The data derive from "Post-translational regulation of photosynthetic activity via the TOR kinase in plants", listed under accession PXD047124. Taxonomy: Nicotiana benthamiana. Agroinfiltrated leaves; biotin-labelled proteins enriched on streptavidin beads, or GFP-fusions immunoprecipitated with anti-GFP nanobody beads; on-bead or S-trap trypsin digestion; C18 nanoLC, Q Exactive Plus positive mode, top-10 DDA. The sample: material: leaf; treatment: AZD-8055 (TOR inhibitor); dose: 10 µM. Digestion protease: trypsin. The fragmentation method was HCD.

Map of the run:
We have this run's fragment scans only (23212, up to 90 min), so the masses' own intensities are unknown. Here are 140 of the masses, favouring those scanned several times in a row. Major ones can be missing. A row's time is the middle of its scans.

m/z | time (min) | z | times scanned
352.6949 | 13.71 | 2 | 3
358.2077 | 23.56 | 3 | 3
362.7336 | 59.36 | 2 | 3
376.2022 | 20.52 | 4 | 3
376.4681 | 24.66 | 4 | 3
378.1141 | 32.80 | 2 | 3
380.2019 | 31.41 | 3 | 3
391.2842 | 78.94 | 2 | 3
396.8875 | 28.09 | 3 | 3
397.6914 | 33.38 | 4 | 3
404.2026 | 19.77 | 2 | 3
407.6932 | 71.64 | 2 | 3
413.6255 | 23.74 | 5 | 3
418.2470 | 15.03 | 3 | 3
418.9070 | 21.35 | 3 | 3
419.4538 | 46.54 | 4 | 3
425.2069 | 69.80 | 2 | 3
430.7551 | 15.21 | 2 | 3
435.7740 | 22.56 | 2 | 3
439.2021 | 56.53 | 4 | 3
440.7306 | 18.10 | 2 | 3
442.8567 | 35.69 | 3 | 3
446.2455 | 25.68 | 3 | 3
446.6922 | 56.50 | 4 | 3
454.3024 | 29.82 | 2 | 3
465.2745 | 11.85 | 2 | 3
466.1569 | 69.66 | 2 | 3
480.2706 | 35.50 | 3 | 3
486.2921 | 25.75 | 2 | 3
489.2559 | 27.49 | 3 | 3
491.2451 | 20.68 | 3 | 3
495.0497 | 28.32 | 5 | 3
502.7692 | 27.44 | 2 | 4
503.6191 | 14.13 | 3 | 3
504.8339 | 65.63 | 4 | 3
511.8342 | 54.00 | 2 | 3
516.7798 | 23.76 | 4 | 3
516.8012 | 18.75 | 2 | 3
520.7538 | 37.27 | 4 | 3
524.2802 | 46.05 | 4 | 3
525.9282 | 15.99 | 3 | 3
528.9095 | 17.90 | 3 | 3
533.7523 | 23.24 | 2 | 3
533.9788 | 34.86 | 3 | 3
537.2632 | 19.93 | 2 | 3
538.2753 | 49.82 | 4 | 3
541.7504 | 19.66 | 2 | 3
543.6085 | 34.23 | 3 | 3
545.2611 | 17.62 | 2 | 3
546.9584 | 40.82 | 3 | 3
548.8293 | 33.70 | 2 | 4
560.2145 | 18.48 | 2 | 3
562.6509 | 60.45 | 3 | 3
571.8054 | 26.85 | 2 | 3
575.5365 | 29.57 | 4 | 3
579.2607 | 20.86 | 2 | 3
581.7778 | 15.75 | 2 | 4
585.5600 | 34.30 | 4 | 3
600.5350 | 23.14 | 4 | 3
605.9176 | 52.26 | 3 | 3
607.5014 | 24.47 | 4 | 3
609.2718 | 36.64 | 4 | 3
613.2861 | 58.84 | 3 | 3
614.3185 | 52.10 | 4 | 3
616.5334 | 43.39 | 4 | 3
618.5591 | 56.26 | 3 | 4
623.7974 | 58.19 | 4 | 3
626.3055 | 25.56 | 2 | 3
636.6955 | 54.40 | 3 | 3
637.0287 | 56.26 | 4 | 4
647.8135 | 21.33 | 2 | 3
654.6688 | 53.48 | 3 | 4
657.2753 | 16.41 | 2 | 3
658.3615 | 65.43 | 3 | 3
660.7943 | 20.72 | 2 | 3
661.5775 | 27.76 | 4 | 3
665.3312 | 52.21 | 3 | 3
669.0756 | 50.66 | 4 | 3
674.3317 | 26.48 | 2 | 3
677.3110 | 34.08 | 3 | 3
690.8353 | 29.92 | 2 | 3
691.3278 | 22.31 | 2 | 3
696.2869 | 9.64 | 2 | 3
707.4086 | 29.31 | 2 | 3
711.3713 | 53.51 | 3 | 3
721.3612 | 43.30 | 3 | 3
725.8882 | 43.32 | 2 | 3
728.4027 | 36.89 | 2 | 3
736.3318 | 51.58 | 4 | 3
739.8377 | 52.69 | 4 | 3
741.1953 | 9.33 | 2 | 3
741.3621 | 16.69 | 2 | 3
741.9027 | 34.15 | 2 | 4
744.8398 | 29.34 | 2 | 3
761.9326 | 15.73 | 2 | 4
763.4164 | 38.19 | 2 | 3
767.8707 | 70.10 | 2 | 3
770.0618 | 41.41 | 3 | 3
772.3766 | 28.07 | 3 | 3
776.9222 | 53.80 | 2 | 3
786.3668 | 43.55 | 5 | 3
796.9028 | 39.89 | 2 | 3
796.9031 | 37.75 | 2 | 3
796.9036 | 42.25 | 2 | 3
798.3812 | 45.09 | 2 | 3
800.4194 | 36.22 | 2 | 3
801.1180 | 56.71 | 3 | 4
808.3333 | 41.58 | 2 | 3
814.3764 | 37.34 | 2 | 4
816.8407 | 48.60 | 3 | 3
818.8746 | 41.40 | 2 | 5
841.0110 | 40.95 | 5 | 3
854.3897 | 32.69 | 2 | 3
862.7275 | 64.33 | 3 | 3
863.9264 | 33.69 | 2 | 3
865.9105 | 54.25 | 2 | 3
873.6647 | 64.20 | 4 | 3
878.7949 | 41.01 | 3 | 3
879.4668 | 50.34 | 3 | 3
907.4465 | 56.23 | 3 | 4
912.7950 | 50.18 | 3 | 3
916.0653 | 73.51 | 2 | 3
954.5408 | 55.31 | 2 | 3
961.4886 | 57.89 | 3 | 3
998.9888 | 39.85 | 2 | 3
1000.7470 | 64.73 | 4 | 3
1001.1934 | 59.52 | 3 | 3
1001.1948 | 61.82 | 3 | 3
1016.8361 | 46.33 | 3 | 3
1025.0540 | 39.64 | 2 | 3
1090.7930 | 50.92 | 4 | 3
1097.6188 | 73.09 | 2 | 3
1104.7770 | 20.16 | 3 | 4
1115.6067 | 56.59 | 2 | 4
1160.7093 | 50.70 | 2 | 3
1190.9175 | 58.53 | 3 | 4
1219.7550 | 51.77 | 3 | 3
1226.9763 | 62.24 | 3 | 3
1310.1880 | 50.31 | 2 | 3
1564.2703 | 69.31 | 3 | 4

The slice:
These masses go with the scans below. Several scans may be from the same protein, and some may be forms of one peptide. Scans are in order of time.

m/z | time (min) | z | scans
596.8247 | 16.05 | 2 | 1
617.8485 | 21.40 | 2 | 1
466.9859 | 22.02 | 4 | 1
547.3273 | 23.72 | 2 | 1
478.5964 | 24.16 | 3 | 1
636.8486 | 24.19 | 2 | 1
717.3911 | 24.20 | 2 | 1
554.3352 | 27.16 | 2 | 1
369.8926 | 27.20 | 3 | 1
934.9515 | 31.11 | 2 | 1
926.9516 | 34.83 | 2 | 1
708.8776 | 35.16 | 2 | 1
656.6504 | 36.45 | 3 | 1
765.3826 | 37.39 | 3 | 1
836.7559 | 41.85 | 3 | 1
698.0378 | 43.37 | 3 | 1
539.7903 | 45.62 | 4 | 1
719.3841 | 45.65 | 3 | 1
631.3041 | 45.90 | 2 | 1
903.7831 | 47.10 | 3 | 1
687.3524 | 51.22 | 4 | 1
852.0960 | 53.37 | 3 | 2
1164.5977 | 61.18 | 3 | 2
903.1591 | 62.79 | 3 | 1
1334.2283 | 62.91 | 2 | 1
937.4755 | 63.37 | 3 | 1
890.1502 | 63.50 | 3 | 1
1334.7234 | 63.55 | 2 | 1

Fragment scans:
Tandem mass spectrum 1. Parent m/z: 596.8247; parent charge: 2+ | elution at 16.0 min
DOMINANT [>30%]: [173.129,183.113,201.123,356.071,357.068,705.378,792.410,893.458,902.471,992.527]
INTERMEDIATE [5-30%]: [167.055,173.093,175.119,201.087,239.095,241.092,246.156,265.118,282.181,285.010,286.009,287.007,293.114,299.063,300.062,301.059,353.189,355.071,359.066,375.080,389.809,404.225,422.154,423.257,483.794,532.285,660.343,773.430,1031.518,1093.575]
Fragment ions: y7 = 705.378; y7^2 = 353.189; y8 +S = 792.410; y9 +T = 893.458; y10 +V = 992.527; y11 +T = 1093.575; b2 +VT = 201.123; b2-H2O = 183.113; b3-H2O = 282.181; a2 = 173.129
Rank 1: VTVTSPSTSSVK (prob. 0.90)
Source protein: SBT4 (A0A7M1I5Z9, Nicotiana benthamiana)

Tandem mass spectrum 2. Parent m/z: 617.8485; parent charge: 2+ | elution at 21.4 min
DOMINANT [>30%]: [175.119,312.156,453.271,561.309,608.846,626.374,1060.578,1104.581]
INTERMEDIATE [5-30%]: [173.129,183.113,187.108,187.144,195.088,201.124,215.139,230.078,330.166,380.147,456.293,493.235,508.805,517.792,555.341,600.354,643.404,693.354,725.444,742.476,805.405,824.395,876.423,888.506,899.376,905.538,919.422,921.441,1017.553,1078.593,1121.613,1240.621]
Fragment ions: y1 +R = 175.119; y5 = 643.404; y6 +V = 742.476; y7 +Y = 905.538; y7^2 = 453.271; y8^2 +E = 517.792; y9 +S = 1121.613; y9^2 = 561.309; b2 +IS = 201.124; b3 +E = 330.166; b4 +Y = 493.235; b9 = 1060.578; y4-NH3 = 555.341; y5-NH3 = 626.374; y6-NH3 = 725.444; y7-NH3 = 888.506; y8-NH3 = 1017.553; y9-NH3 = 1104.581; b2-H2O = 183.113; b3-H2O = 312.156; a2 = 173.129; precursor-H2O^2 = 608.846; SEY internal = 380.147
Rank 1: ISEYVAQLRR (prob. 0.99)
Source protein: Ferritin-1, chloroplastic (FER1, Q8RX97, Nicotiana tabacum) (or a close relative)

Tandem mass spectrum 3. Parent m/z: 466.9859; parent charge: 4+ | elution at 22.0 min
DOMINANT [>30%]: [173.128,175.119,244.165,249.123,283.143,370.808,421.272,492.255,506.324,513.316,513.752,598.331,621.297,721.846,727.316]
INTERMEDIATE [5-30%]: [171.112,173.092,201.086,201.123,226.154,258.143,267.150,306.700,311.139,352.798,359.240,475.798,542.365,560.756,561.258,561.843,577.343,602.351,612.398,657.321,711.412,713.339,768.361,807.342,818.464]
Fragment ions: y8^2 = 513.752; y11^2 +SSL = 657.321; y12^2 +E = 721.846; y2-H2O = 258.143; y12-NH3^2 = 713.339; b5-H2O = 621.297; a2 = 267.150
Rank 1: FFKESSLEERQHAEK (prob. 0.60); other (prob. 0.40)
Source protein: a variant or close relative of Ferritin-1, chloroplastic (FER1, Q8RX97, Nicotiana tabacum), if the peptide is right

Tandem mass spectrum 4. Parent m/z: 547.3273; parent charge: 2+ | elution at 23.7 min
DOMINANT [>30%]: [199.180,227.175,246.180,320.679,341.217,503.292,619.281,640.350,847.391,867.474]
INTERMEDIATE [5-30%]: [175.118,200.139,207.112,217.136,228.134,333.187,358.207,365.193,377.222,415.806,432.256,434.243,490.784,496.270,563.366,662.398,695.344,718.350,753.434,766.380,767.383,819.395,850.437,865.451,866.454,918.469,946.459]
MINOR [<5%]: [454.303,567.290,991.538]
Fragment ions: y1 +R = 175.118; y3 +AS = 333.187; y4 +V = 432.256; y5 +A = 503.292; y6 +H = 640.350; y6^2 = 320.679; y7 +L = 753.434; y7^2 = 377.222; y8 +N = 867.474; y8^2 = 434.243; y9^2 +L = 490.784; b2 +LL = 227.175; b3 +N = 341.217; b4 +L = 454.303; b6 +HA = 662.398; a2 = 199.180; LN-CO internal = 200.139; LN internal = 228.134; NLH internal = 365.193
Rank 1: LLNLHAVASR (prob. 0.99)
Source protein: Ferritin-1, chloroplastic (FER1, Q8RX97, Nicotiana tabacum)
Apparently also in the isolation window: LIVAGASAYAR [z=2] - y5 = 567.290; y7 = 695.344; y8 = 766.380; y9 = 865.451

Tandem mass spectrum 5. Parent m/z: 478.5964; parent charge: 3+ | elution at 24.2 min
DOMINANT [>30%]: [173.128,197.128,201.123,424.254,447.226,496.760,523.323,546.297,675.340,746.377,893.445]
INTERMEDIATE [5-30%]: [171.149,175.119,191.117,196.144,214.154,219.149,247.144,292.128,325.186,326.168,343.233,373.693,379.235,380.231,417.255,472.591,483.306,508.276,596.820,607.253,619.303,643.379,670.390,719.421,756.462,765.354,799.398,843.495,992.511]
Fragment ions: y3 +NRK = 417.255; y4 +E = 546.297; y5 +E = 675.340; y6 +A = 746.377; y6^2 = 373.693; y7 +F = 893.445; y7^2 = 447.226; y8 +V = 992.511; y8^2 = 496.760; y10^2 +TV = 596.820; b3-H2O = 325.186; b3-NH3 = 326.168; b4-H2O = 424.254; b5-H2O = 523.323; b6-H2O = 670.390; a2 = 214.154; precursor-H2O^3 = 472.591; TV-CO internal = 173.128; TV internal = 201.123; VF-CO internal = 219.149; VF internal = 247.144
Rank 1: QLTVVFAEENRK (prob. 0.99)
Source protein: Serine/arginine-rich SC35-like splicing factor SCL30A (LOC104238643, A0A1U7XKE7, Nicotiana sylvestris)

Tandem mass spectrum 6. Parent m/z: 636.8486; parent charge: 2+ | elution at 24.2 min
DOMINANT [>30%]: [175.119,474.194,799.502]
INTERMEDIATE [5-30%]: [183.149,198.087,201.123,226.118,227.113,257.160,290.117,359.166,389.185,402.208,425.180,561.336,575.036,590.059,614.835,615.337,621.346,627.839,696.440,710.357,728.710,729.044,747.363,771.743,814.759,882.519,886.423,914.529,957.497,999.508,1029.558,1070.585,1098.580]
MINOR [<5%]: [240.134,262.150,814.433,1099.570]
Fragment ions: y1 +R = 175.119; y7 = 799.502; y8 +D = 914.529; y9 +D = 1029.558; b3 +SRD = 359.166; b4 +D = 474.194; b8 = 886.423; b9 +L = 999.508; b10 +V = 1098.580; y2-NH3 = 257.160; b2-NH3 = 227.113; a10 = 1070.585; precursor-H2O^2 = 627.839
Rank 1: SRDDPTTLLVR (prob. 0.99)
Source protein: Serine/arginine-rich SC35-like splicing factor SCL30A (LOC104238643, A0A1U7XKE7, Nicotiana sylvestris)

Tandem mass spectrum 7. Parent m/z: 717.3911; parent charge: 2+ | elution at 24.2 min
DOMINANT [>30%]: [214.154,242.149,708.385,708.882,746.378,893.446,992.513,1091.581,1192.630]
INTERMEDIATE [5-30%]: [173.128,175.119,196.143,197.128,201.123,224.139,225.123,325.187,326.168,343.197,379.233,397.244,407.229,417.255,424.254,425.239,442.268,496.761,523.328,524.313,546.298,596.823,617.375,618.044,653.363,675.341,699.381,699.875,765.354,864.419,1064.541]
Same neutral mass as scan 5, at another charge and at about the same time. Shared peaks include scan 5's y3, y4, y5, y6, y7, y8, y8^2 and y10^2.
Fragment ions: y3 +NRK = 417.255; y4 +E = 546.298; y5 +E = 675.341; y6 +A = 746.378; y7 +F = 893.446; y8 +V = 992.513; y8^2 = 496.761; y9 +V = 1091.581; y10 +T = 1192.630; y10^2 = 596.823; y11^2 +L = 653.363; b2 +QL = 242.149; b3 +T = 343.197; b4 +V = 442.268; b2-H2O = 224.139; b2-NH3 = 225.123; b3-H2O = 325.187; b3-NH3 = 326.168; b4-H2O = 424.254; b4-NH3 = 425.239; b5-H2O = 523.328; a2 = 214.154; precursor-H2O^2 = 708.385; precursor-NH3^2 = 708.882; TV-CO internal = 173.128; TV internal = 201.123
Rank 1: QLTVVFAEENRK (prob. 0.99)
Source protein: Serine/arginine-rich SC35-like splicing factor SCL30A (LOC104238643, A0A1U7XKE7, Nicotiana sylvestris)

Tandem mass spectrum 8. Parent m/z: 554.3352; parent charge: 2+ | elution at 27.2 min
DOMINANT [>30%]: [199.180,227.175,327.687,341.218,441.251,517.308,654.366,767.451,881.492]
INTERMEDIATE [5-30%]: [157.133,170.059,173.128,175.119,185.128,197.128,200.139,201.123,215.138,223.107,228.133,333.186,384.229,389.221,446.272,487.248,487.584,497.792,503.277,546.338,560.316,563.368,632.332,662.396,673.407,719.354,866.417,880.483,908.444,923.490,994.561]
Fragment ions: y1 +R = 175.119; y3 +AS = 333.186; y4 +I = 446.272; y5 +A = 517.308; y6 +H = 654.366; y6^2 = 327.687; y7 +L = 767.451; y7^2 = 384.229; y8 +N = 881.492; y8^2 = 441.251; y9^2 +L = 497.792; b2 +LL = 227.175; b3 +N = 341.218; b6 +LHA = 662.396; a2 = 199.180; AI-CO internal = 157.133; AI internal = 185.128; LN-CO internal = 200.139; LN internal = 228.133
Rank 1: LLNLHAIASR (prob. 0.98)
Source protein: a variant or close relative of Ferritin-1, chloroplastic (FER1, Q8RX97, Nicotiana tabacum)

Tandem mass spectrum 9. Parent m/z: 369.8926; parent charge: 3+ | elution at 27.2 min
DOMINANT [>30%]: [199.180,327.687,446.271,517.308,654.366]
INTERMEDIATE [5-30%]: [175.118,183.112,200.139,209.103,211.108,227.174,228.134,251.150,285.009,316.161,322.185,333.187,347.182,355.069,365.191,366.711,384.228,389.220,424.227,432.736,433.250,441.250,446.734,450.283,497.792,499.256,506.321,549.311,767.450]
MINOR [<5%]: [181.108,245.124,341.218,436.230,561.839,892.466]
Same neutral mass as scan 8, at another charge and at about the same time. The peaks in common include that scan's y4, y5, y6, y6^2, y7, y7^2, y8^2 and y9^2.
Fragment ions: y1 +R = 175.118; y3 +AS = 333.187; y4 +I = 446.271; y5 +A = 517.308; y6 +H = 654.366; y6^2 = 327.687; y7 +L = 767.450; y7^2 = 384.228; y8^2 +N = 441.250; y9^2 +L = 497.792; b2 +LL = 227.174; b3 +N = 341.218; y2-NH3 = 245.124; y3-NH3 = 316.161; y8-NH3^2 = 432.736; a2 = 199.180; HA-CO internal = 181.108; LN-CO internal = 200.139; HA internal = 209.103; LN internal = 228.134; LH internal = 251.150; LHA internal = 322.185; NLH internal = 365.191; NLHA internal = 436.230
Rank 1: LLNLHAIASR (prob. 0.99)
Source protein: a variant or close relative of Ferritin-1, chloroplastic (FER1, Q8RX97, Nicotiana tabacum)

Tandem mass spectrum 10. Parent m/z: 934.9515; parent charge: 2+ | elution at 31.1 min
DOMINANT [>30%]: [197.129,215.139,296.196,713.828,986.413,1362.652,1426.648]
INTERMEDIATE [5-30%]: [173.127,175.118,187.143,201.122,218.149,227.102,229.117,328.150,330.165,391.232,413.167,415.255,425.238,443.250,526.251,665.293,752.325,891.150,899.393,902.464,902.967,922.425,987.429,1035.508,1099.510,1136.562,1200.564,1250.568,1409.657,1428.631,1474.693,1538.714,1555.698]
Fragment ions: y5 = 665.293; y6 +S = 752.325; y7 +F = 899.393; y9 +LS = 1099.510; y10 +T = 1200.564; y12 +PE = 1426.648; y12^2 = 713.828; y13 +E = 1555.698; b2 +IT = 215.139; b4 +VE = 443.250; y8-CH4SO = 922.425; y9-CH4SO = 1035.508; y10-CH4SO = 1136.562; y12-CH4SO = 1362.652; b2-H2O = 197.129; b3-H2O = 296.196; b4-H2O = 425.238; a2 = 187.143; a4 = 415.255; TV-CO internal = 173.127; TV internal = 201.122; EP internal = 227.102; VE internal = 229.117; PET internal = 328.150; TVE internal = 330.165
Rank 1: ITVEPETLSFSQM[Oxidation]NEK (prob. 0.99)
Source protein: SBT4 (A0A7M1I5Z9, Nicotiana benthamiana)

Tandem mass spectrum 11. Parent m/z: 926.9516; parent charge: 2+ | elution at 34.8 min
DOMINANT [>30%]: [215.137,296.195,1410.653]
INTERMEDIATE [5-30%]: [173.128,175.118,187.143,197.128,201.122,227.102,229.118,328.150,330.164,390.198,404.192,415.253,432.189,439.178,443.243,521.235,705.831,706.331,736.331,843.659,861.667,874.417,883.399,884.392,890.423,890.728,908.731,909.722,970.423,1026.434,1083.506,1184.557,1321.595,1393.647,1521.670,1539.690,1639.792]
Compared with scan 10, the neutral mass is about 16.00 Da lighter. The peaks in common include scan 10's b2 and b4. Moved by the same mass: that scan's y6 to 736.331, y7 to 883.399, y9 to 1083.506, y10 to 1184.557, y12 to 1410.653.
Fragment ions: y3 +NEK = 390.198; y4 +M = 521.235; y6 +SQ = 736.331; y7 +F = 883.399; y8 +S = 970.423; y9 +L = 1083.506; y10 +T = 1184.557; y12 +PE = 1410.653; y12^2 = 705.831; y13 +E = 1539.690; b2 +IT = 215.137; b4 +VE = 443.243; y13-H2O = 1521.670; b2-H2O = 197.128; b3-H2O = 296.195; a2 = 187.143; a4 = 415.253; TV-CO internal = 173.128; TV internal = 201.122; EP internal = 227.102; VE internal = 229.118; PET internal = 328.150; TVE internal = 330.164; y12^2 iso1 = 706.331
Rank 1: ITVEPETLSFSQMNEK (prob. 0.99)
Source protein: SBT4 (A0A7M1I5Z9, Nicotiana benthamiana)

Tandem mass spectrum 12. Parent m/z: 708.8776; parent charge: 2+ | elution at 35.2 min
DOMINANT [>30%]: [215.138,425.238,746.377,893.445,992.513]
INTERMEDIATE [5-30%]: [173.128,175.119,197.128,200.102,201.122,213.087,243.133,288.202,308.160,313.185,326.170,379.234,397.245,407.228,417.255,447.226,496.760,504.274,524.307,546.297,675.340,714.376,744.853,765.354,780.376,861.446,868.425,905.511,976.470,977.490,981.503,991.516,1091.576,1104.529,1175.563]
Compared with scan 5, the neutral mass is about 17.03 Da lighter. The peaks in common include that scan's y3, y4, y5, y6, y7, y7^2, y8 and y8^2.
Fragment ions: y3 +NRK = 417.255; y4 +E = 546.297; y5 +E = 675.340; y6 +A = 746.377; y7 +F = 893.445; y7^2 = 447.226; y8 +V = 992.513; y8^2 = 496.760; y9 +V = 1091.576; b3 +[Gln->pyro-Glu]-QLT = 326.170; b4 +V = 425.238; b5 +V = 524.307; b3-H2O = 308.160; b4-H2O = 407.228; a2 = 197.128; a4 = 397.245; TV-CO internal = 173.128; TV internal = 201.122; LT internal = 215.138
Rank 1: [Gln->pyro-Glu]-QLTVVFAEENRK (prob. 0.99)
Source protein: Serine/arginine-rich SC35-like splicing factor SCL30A (LOC104238643, A0A1U7XKE7, Nicotiana sylvestris)

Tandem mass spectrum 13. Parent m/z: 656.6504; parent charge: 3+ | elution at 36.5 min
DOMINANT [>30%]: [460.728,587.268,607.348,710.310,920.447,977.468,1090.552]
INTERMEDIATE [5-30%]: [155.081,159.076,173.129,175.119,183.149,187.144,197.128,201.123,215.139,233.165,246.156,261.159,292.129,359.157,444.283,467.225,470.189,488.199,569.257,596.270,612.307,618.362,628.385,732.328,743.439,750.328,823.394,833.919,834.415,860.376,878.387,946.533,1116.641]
Fragment ions: y1 +R = 175.119; y3 +YE = 467.225; y4 +E = 596.270; y5 +N = 710.310; y6 +L = 823.394; y7 +P = 920.447; y7^2 = 460.728; y8 +G = 977.468; y9 +L = 1090.552; b2 +TG = 159.076; b4 +AE = 359.157; b5 +E = 488.199; b6 +V = 587.268; b7 +Y = 750.328; b8 +Q = 878.387; b5-H2O = 470.189; b6-H2O = 569.257; b8-H2O = 860.376; GP internal = 155.081; YQ internal = 292.129
Rank 1: TGAEEVYQLGPLNEYER (prob. 0.99)
Source protein: malate dehydrogenase (LOC104228472, A0A1U7WX30, Nicotiana sylvestris)

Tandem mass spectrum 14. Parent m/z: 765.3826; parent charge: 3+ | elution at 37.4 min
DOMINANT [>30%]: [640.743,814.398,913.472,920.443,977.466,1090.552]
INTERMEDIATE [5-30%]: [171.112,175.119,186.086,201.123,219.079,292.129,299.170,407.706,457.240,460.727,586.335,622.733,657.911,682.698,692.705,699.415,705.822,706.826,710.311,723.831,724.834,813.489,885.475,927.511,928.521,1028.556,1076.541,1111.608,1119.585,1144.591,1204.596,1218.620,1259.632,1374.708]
Compared with scan 13, this peptide measures about 326.20 Da heavier. Shared peaks include scan 13's y1, y5, y7, y7^2, y8 and y9. Shifted by that mass: that scan's b5 to 814.398 (b8 here), b6 to 913.472 (b9 here), b7 to 1076.541 (b10 here), b8 to 1204.596 (b11 here).
Fragment ions: y1 +R = 175.119; y5 = 710.311; y7 +PL = 920.443; y7^2 = 460.727; y8 +G = 977.466; y9 +L = 1090.552; y10 +Q = 1218.620; b2 +LG = 171.112; b8 = 814.398; b8^2 = 407.706; b9 +V = 913.472; b9^2 = 457.240; b10 +Y = 1076.541; b11 +Q = 1204.596; b13 +LG = 1374.708; a9 = 885.475; YQ internal = 292.129; QLG internal = 299.170
Rank 1: LGRTGAEEVYQLGPLNEYER (prob. 0.90)
Source protein: malate dehydrogenase (LOC104228472, A0A1U7WX30, Nicotiana sylvestris)

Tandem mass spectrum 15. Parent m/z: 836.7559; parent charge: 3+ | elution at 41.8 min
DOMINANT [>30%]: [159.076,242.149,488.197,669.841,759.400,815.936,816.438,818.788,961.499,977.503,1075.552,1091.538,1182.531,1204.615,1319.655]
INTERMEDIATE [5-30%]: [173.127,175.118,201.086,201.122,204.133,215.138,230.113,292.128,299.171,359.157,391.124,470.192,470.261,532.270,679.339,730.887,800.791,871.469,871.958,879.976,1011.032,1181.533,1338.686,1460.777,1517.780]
Relative to scan 13, the neutral mass is about 540.32 Da heavier. Recurring here: that scan's b2, b4 and b5. Moved by the same mass, divided by the ion's charge: that scan's y7 to 1460.777 (y12 here), y7^2 to 730.887 (y12^2 here), y8 to 1517.780 (y13 here).
Fragment ions: y12 = 1460.777; y12^2 = 730.887; y13 +G = 1517.780; y13^2 = 759.400; y14^2 +L = 815.936; y15^2 +Q = 879.976; y16^2 +Y = 961.499; y17^2 +V = 1011.032; y18^2 +E = 1075.552; b2 +TG = 159.076; b3 +A = 230.113; b4 +E = 359.157; b5 +E = 488.197; y15-NH3^2 = 871.469; b5-H2O = 470.192; AE internal = 201.086; YQ internal = 292.128; QLG internal = 299.171; y14^2 iso1 = 816.438
Rank 1: TGAEEVYQLGPLNEYERIGLEK (prob. 0.90)
Source protein: a variant or close relative of malate dehydrogenase (LOC104228472, A0A1U7WX30, Nicotiana sylvestris)
Apparently also in the isolation window: AGLLDINGQIFAEQGK [z=2] - y2 = 204.133; b3 = 242.149; b5 = 470.261; y5 = 532.270; y6 = 679.339; y9 = 977.503; y10 = 1091.538; y12 = 1319.655

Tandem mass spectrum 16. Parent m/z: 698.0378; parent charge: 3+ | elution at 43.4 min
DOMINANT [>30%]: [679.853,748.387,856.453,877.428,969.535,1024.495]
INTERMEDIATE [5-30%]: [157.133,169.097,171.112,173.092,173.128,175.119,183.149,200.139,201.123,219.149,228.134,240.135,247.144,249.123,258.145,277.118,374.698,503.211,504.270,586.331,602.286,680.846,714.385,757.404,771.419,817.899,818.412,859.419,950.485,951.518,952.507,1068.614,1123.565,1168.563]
Fragment ions: y4 = 504.270; y6 +PF = 748.387; y6^2 = 374.698; y7 +E = 877.428; y8 +F = 1024.495; y9 +V = 1123.565; b10 = 969.535; b11 +V = 1068.614; y7-H2O = 859.419; b10-H2O = 951.518; b10-NH3 = 952.507; VF-CO internal = 219.149; TGV-H2O internal = 240.135; VF internal = 247.144; FE-CO internal = 249.123; TGV internal = 258.145; FE internal = 277.118; EPFE internal = 503.211
Rank 1: GSNTK[Methyl]PLTGVVFEPFEEVK (prob. 0.25); other (prob. 0.75)
Source protein: a variant or close relative of Ferritin-1, chloroplastic (FER1, Q8RX97, Nicotiana tabacum), if the peptide is right

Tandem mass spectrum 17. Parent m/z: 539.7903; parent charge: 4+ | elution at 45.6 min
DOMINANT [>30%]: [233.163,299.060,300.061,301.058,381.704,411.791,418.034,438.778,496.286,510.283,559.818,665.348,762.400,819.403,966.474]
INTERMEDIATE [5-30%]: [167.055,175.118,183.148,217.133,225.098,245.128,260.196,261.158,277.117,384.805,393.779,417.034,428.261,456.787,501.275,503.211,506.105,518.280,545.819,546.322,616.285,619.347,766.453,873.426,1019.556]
Fragment ions: y2 +LK = 260.196; y4 +EE = 518.280; y5 +F = 665.348; y6 +P = 762.400; y6^2 = 381.704; b10 = 1019.556; b10^2 = 510.283; b11^2 +V = 559.818; y7-H2O = 873.426; b10-H2O^2 = 501.275; EPFE internal = 503.211
Rank 1: ATNHKPLTGVVFEPFEELK (prob. 0.90)
Source protein: Ferritin-1, chloroplastic (FER1, Q8RX97, Nicotiana tabacum)

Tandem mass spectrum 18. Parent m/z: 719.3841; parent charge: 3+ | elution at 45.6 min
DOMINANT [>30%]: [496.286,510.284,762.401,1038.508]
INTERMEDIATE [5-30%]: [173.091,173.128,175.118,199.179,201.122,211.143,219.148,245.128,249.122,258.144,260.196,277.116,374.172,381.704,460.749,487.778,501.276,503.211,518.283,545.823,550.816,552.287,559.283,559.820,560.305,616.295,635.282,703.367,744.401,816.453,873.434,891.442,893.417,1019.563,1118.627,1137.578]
Same neutral mass as scan 17, in a different charge state and at about the same time. The peaks in common include that scan's b10, b10^2, b11^2, y2, y4, y6 and y6^2.
Fragment ions: y2 +LK = 260.196; y4 +EE = 518.283; y6 +PF = 762.401; y6^2 = 381.704; y7 +E = 891.442; y8 +F = 1038.508; y9 +V = 1137.578; b2 +AT = 173.091; b5 +NHK = 552.287; b9^2 = 460.749; b10 +V = 1019.563; b10^2 = 510.284; b11 +V = 1118.627; b11^2 = 559.820; y7-H2O = 873.434; b10-H2O^2 = 501.276; b11-H2O^2 = 550.816; PL internal = 211.143; PF internal = 245.128; FE-CO internal = 249.122; TGV internal = 258.144; FE internal = 277.116; FEP internal = 374.172; EPFE internal = 503.211; PFEEL internal = 616.295
Rank 1: ATNHKPLTGVVFEPFEELK (prob. 0.99)
Source protein: Ferritin-1, chloroplastic (FER1, Q8RX97, Nicotiana tabacum)

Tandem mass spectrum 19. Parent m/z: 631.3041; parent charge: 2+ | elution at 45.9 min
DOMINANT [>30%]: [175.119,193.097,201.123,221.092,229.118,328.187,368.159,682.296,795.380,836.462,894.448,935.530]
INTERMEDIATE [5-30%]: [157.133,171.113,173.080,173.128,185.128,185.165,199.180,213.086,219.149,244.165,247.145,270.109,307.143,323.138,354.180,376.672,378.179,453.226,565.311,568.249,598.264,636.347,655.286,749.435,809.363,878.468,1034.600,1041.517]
Fragment ions: y1 +R = 175.119; y3 +MF = 453.226; y4 +D = 568.249; y5 +N = 682.296; y6 +L = 795.380; y7 +V = 894.448; y8 +F = 1041.517; b2 +GY = 221.092; b3 +F = 368.159; a2 = 193.097
Rank 1: GYFVLNDMFR (prob. 0.99)
Source protein: G3BP-like protein (LOC104218087, A0A1U7VKB5, Nicotiana sylvestris)

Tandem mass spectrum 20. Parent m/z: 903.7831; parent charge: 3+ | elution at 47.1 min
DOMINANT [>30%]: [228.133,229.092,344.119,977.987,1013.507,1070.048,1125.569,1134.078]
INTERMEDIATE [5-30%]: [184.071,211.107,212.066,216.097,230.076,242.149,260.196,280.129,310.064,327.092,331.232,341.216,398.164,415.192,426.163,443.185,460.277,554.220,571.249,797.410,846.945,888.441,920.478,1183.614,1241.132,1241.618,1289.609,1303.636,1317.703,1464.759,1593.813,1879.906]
Fragment ions: y2 +IK = 260.196; y3 +A = 331.232; y4 +E = 460.277; y12 = 1464.759; y13 +E = 1593.813; y13^2 = 797.410; y14^2 +V = 846.945; y15^2 +F = 920.478; y16^2 +D = 977.987; y17^2 +A = 1013.507; y18^2 +L = 1070.048; y19^2 +Q = 1134.078; y20^2 +V = 1183.614; y21^2 +D = 1241.132; b2 +NN = 229.092; b3 +D = 344.119; b4 +V = 443.185; b5 +Q = 571.249; y19-NH3^2 = 1125.569; b2-NH3 = 212.066; b3-NH3 = 327.092; b4-NH3 = 426.163; b5-NH3 = 554.220; a4 = 415.192; VQ internal = 228.133; ND internal = 230.076; QL internal = 242.149; VQL internal = 341.216
Rank 1: NNDVQLADFVESEYLREQVEAIK (prob. 0.99)
Source protein: a variant or close relative of Ferritin-1, chloroplastic (FER1, Q8RX97, Nicotiana tabacum)

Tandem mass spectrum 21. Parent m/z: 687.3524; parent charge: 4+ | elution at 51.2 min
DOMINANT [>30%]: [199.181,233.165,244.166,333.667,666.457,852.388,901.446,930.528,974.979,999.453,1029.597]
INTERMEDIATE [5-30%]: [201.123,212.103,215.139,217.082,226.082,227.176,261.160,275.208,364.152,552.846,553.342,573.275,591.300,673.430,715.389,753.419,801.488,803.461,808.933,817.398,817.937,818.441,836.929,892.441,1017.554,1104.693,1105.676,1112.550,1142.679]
Fragment ions: y2 +KK = 275.208; y6 = 673.430; y7 +Q = 801.488; y8 +E = 930.528; y9 +V = 1029.597; y10 +L = 1142.679; y13^2 +SEF = 753.419; y14^2 +E = 817.937; b6^2 = 333.667; b8 +AD = 852.388; b9 +F = 999.453; b10 +L = 1112.550; y14-H2O^2 = 808.933; SEF internal = 364.152; y14^2 iso1 = 818.441
Rank 1: SNDVHLADFLESEFLVEQVDAIKK (prob. 0.90)
Source protein: Ferritin-1, chloroplastic (FER1, Q8RX97, Nicotiana tabacum)

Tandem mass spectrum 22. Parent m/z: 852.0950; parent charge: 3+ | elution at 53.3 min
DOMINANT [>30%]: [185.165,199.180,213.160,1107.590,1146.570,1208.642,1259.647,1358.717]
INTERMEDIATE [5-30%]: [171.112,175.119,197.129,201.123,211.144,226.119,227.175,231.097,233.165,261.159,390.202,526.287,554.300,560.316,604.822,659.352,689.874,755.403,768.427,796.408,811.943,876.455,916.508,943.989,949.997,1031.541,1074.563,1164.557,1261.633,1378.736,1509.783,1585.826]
Fragment ions: y8 = 916.508; y9 +D = 1031.541; y10 +D = 1146.570; y11 +L = 1259.647; y12 +V = 1358.717; y20^2 = 1164.557; b2 +II = 227.175; a2 = 199.180
Rank 1: IIGFDEYMNLVLDDAEEVNVKK (prob. 0.90)
Source protein: Small nuclear ribonucleoprotein E (LOC104229100, A0A1U7WZB6, Nicotiana sylvestris)

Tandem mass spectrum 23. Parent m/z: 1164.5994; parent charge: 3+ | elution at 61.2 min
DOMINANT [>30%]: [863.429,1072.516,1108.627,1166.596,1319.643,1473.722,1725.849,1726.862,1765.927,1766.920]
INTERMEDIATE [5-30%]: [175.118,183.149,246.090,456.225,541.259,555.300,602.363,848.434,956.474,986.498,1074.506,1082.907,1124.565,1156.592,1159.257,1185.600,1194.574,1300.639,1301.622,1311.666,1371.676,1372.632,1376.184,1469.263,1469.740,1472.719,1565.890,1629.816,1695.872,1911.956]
Fragment ions: y1 +R = 175.118; y6 = 602.363; y8 +MD = 848.434; y10 +SH = 1072.516; y11 +I = 1185.600; y12 +D = 1300.639; y13 +A = 1371.676; y14 +T = 1472.719; y17 +PGV = 1725.849; y17^2 = 863.429; y19 +N[Deamidated]A = 1911.956; y19^2 = 956.474; y23^2 = 1194.574; y25^2 +HL = 1319.643; y26^2 +L = 1376.184; y28^2 +SV = 1469.263; b2 +MN = 246.090; b4 +PL = 456.225; b5 +V = 555.300; b15 = 1695.872; b16 +A = 1766.920; PGVTAD internal = 541.259; y14 iso1 = 1473.722; y17 iso1 = 1726.862
Rank 1: MNPLVSVLHLYDVVN[Deamidated]APGVTADISHMDTGAVVR (prob. 0.90)
Source protein: malate dehydrogenase (LOC104228472, A0A1U7WX30, Nicotiana sylvestris)

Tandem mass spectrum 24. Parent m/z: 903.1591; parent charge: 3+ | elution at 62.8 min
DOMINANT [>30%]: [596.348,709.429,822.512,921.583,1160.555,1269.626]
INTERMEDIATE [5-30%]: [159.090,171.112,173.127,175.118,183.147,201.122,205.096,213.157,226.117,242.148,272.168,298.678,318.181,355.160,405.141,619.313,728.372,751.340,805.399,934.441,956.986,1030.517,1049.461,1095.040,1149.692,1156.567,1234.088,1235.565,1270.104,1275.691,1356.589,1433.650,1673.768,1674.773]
Fragment ions: y1 +R = 175.118; y2 +P = 272.168; y6 = 596.348; y6^2 = 298.678; y7 +I = 709.429; y8 +I = 822.512; y9 +V = 921.583; y11 +DL = 1149.692; b2 +GF = 205.096; b3 +L = 318.181; b7 = 728.372; b11 = 1156.567; b12 +L = 1269.626; b16 = 1673.768; LG internal = 171.112; LV internal = 213.157; PQ internal = 226.117; QL internal = 242.148; TGMD internal = 405.141; b16 iso1 = 1674.773
Rank 1: GFLGPQQLEDALTGMDLVIIPAGVPR (prob. 0.90)
Source protein: a variant or close relative of malate dehydrogenase (LOC104228472, A0A1U7WX30, Nicotiana sylvestris)

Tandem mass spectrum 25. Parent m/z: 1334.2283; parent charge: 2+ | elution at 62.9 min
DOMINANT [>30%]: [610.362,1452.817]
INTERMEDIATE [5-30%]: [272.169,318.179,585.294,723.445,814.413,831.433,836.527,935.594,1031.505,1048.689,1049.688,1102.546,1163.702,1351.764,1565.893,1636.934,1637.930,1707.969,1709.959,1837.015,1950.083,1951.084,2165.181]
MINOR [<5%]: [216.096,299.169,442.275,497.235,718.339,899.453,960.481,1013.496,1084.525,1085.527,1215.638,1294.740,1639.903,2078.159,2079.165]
Fragment ions: y2 +PR = 272.169; y4 +GI = 442.275; y6 +PA = 610.362; y7 +I = 723.445; y8 +I = 836.527; y9 +V = 935.594; y10 +L = 1048.689; y11 +D = 1163.702; y12 +M = 1294.740; y13 +G = 1351.764; y14 +T = 1452.817; y15 +L = 1565.893; y16 +A = 1636.934; y17 +A = 1707.969; y18 +E = 1837.015; y19 +L = 1950.083; y20 +Q = 2078.159; y21 +S = 2165.181; b3 +GFL = 318.179; b7 = 718.339; b8 +L = 831.433; b9 +E = 960.481; b10 +A = 1031.505; b11 +A = 1102.546; b12 +L = 1215.638; b8-NH3 = 814.413; b10-H2O = 1013.496; b11-H2O = 1084.525; b11-NH3 = 1085.527; QS internal = 216.096; LGQ internal = 299.169; y10 iso1 = 1049.688; y16 iso1 = 1637.930; y19 iso1 = 1951.084; y20 iso1 = 2079.165
Rank 1: GFLGQSQLEAALTGMDLVIIPAGIPR (prob. 0.99)
Source protein: a variant or close relative of malate dehydrogenase (LOC104228472, A0A1U7WX30, Nicotiana sylvestris)

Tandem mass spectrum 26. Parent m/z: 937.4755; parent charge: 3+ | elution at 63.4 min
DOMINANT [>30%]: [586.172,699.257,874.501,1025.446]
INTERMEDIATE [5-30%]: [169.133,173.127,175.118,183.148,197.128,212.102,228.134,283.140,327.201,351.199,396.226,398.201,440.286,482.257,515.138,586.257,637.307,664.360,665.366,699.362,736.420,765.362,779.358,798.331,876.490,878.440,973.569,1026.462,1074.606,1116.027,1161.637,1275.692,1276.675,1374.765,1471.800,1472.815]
Fragment ions: y3^2 +VFK = 197.128; y6 +AAE = 664.360; y8 +PI = 874.501; y9 +V = 973.569; y10 +T = 1074.606; y11 +S = 1161.637; y12 +N = 1275.692; y13 +V = 1374.765; y14 +P = 1471.800; y14^2 = 736.420; b4 = 515.138; b5 +A = 586.172; b6 +I = 699.257; b7 +V = 798.331; b9 +NL = 1025.446; PN internal = 212.102; NL internal = 228.134; PNA internal = 283.140; IVN internal = 327.201; PNAI internal = 396.226; SNPV internal = 398.201; IVNL internal = 440.286; PIAAE internal = 482.257; y14 iso1 = 1472.815
Rank 1: C[Pyro-carbamidomethyl]C[Carbamidomethyl]PNAIVNLISNPVNSTVPIAAEVFK (prob. 0.70); other (prob. 0.30)
Source protein: malate dehydrogenase (LOC104228472, A0A1U7WX30, Nicotiana sylvestris), if the peptide is right

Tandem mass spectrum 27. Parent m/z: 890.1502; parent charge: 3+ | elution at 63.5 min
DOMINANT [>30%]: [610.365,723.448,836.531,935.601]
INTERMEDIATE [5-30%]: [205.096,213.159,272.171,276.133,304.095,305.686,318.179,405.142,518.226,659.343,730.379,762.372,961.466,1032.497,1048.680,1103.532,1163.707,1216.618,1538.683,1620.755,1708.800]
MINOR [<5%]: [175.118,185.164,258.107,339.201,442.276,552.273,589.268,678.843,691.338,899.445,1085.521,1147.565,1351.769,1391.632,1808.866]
Fragment ions: y1 +R = 175.118; y2 +P = 272.171; y4 +GI = 442.276; y6 +PA = 610.365; y6^2 = 305.686; y7 +I = 723.448; y8 +I = 836.531; y9 +V = 935.601; y10 +L = 1048.680; y11 +D = 1163.707; y13 +GM = 1351.769; b2 +GF = 205.096; b3 +L = 318.179; b9 = 961.466; b10 +A = 1032.497; b11 +A = 1103.532; b12 +L = 1216.618; b16 = 1620.755; b11-H2O = 1085.521; LV-CO internal = 185.164; LV internal = 213.159; GMD internal = 304.095; IPAG internal = 339.201; TGMD internal = 405.142
Rank 1: GFLGQSELEAALTGMDLVIIPAGIPR (prob. 0.99)
Source protein: malate dehydrogenase (LOC104228472, A0A1U7WX30, Nicotiana sylvestris)

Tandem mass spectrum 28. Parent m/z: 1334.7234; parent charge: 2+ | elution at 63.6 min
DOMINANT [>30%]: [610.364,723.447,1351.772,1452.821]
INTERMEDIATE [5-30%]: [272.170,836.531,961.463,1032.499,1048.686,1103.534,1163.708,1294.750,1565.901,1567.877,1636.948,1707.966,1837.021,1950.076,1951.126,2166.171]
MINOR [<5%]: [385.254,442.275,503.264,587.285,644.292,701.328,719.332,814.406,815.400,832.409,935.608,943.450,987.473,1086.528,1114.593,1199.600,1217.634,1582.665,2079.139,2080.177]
Same neutral mass as scan 27, at another charge and at about the same time. Recurring here: that scan's y4, y6, y7, y8, y9, y10, y11 and y13.
Fragment ions: y2 +PR = 272.170; y3 +I = 385.254; y4 +G = 442.275; y6 +PA = 610.364; y7 +I = 723.447; y8 +I = 836.531; y9 +V = 935.608; y10 +L = 1048.686; y11 +D = 1163.708; y12 +M = 1294.750; y13 +G = 1351.772; y14 +T = 1452.821; y15 +L = 1565.901; y16 +A = 1636.948; y17 +A = 1707.966; y18 +E = 1837.021; y20 +EL = 2079.139; y21 +S = 2166.171; b5 = 503.264; b7 +SE = 719.332; b8 +L = 832.409; b9 +E = 961.463; b10 +A = 1032.499; b11 +A = 1103.534; b7-H2O = 701.328; b8-H2O = 814.406; b9-H2O = 943.450; b12-NH3 = 1199.600
Rank 1: GFLGQSELEAALTGMDLVIIPAGIPR (prob. 0.99)
Source protein: malate dehydrogenase (LOC104228472, A0A1U7WX30, Nicotiana sylvestris)

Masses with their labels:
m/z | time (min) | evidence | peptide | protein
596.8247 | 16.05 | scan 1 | VTVTSPSTSSVK | SBT4 (A0A7M1I5Z9)
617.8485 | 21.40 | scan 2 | ISEYVAQLRR | FER1 (or a close relative)
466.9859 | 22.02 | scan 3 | FFKESSLEERQHAEK (uncertain) | a variant or close relative of FER1, if the peptide is right
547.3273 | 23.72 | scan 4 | LLNLHAVASR | FER1
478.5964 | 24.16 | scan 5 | QLTVVFAEENRK | Serine/arginine-rich SC35-like splicing factor SCL30A (A0A1U7XKE7)
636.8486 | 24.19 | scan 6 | SRDDPTTLLVR | Serine/arginine-rich SC35-like splicing factor SCL30A (A0A1U7XKE7)
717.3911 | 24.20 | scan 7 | QLTVVFAEENRK | Serine/arginine-rich SC35-like splicing factor SCL30A (A0A1U7XKE7)
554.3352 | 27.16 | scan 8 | LLNLHAIASR | a variant or close relative of FER1
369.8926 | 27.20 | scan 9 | LLNLHAIASR | a variant or close relative of FER1
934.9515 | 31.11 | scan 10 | ITVEPETLSFSQM[Oxidation]NEK | SBT4 (A0A7M1I5Z9)
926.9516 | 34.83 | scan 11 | ITVEPETLSFSQMNEK | SBT4 (A0A7M1I5Z9)
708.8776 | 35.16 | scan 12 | [Gln->pyro-Glu]-QLTVVFAEENRK | Serine/arginine-rich SC35-like splicing factor SCL30A (A0A1U7XKE7)
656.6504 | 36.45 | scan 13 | TGAEEVYQLGPLNEYER | malate dehydrogenase (A0A1U7WX30)
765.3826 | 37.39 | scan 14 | LGRTGAEEVYQLGPLNEYER | malate dehydrogenase (A0A1U7WX30)
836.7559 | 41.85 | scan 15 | TGAEEVYQLGPLNEYERIGLEK | a variant or close relative of malate dehydrogenase (A0A1U7WX30)
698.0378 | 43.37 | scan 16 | GSNTK[Methyl]PLTGVVFEPFEEVK (only a guess) | a variant or close relative of FER1, if the peptide is right
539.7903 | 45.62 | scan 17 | ATNHKPLTGVVFEPFEELK | FER1
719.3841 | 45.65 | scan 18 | ATNHKPLTGVVFEPFEELK | FER1
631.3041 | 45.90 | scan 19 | GYFVLNDMFR | G3BP-like protein (A0A1U7VKB5)
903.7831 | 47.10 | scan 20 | NNDVQLADFVESEYLREQVEAIK | a variant or close relative of FER1
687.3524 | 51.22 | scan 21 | SNDVHLADFLESEFLVEQVDAIKK | FER1
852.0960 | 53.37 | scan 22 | IIGFDEYMNLVLDDAEEVNVKK | Small nuclear ribonucleoprotein E (A0A1U7WZB6)
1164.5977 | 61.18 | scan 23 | MNPLVSVLHLYDVVN[Deamidated]APGVTADISHMDTGAVVR | malate dehydrogenase (A0A1U7WX30)
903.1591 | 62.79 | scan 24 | GFLGPQQLEDALTGMDLVIIPAGVPR | a variant or close relative of malate dehydrogenase (A0A1U7WX30)
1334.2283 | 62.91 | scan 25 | GFLGQSQLEAALTGMDLVIIPAGIPR | a variant or close relative of malate dehydrogenase (A0A1U7WX30)
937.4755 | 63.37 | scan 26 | C[Pyro-carbamidomethyl]C[Carbamidomethyl]PNAIVNLISNPVNSTVPIAAEVFK (uncertain) | malate dehydrogenase (A0A1U7WX30), if the peptide is right
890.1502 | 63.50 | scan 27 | GFLGQSELEAALTGMDLVIIPAGIPR | malate dehydrogenase (A0A1U7WX30)
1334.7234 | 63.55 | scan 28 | GFLGQSELEAALTGMDLVIIPAGIPR | malate dehydrogenase (A0A1U7WX30)

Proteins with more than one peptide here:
- Scans 1, 10 and 11: 2 peptides of SBT4 (A0A7M1I5Z9, Nicotiana benthamiana). These scans cover residues 697-724 of its 765 residues.
- Scans 2, 4, 8, 9, 17, 18, 20 and 21: 6 peptides of Ferritin-1, chloroplastic (FER1, Q8RX97, Nicotiana tabacum) or of its close relatives. Scans 3 and 16 may belong here too.
- Scans 5, 6, 7 and 12: 2 peptides of Serine/arginine-rich SC35-like splicing factor SCL30A (LOC104238643, A0A1U7XKE7, Nicotiana sylvestris). These scans cover residues 31-41 and 106-117 of its 279 residues.
- Scans 13, 14, 15, 23, 24, 25, 27 and 28: 7 peptides of malate dehydrogenase (LOC104228472, A0A1U7WX30, Nicotiana sylvestris) or of its close relatives. Scan 26 may belong here too.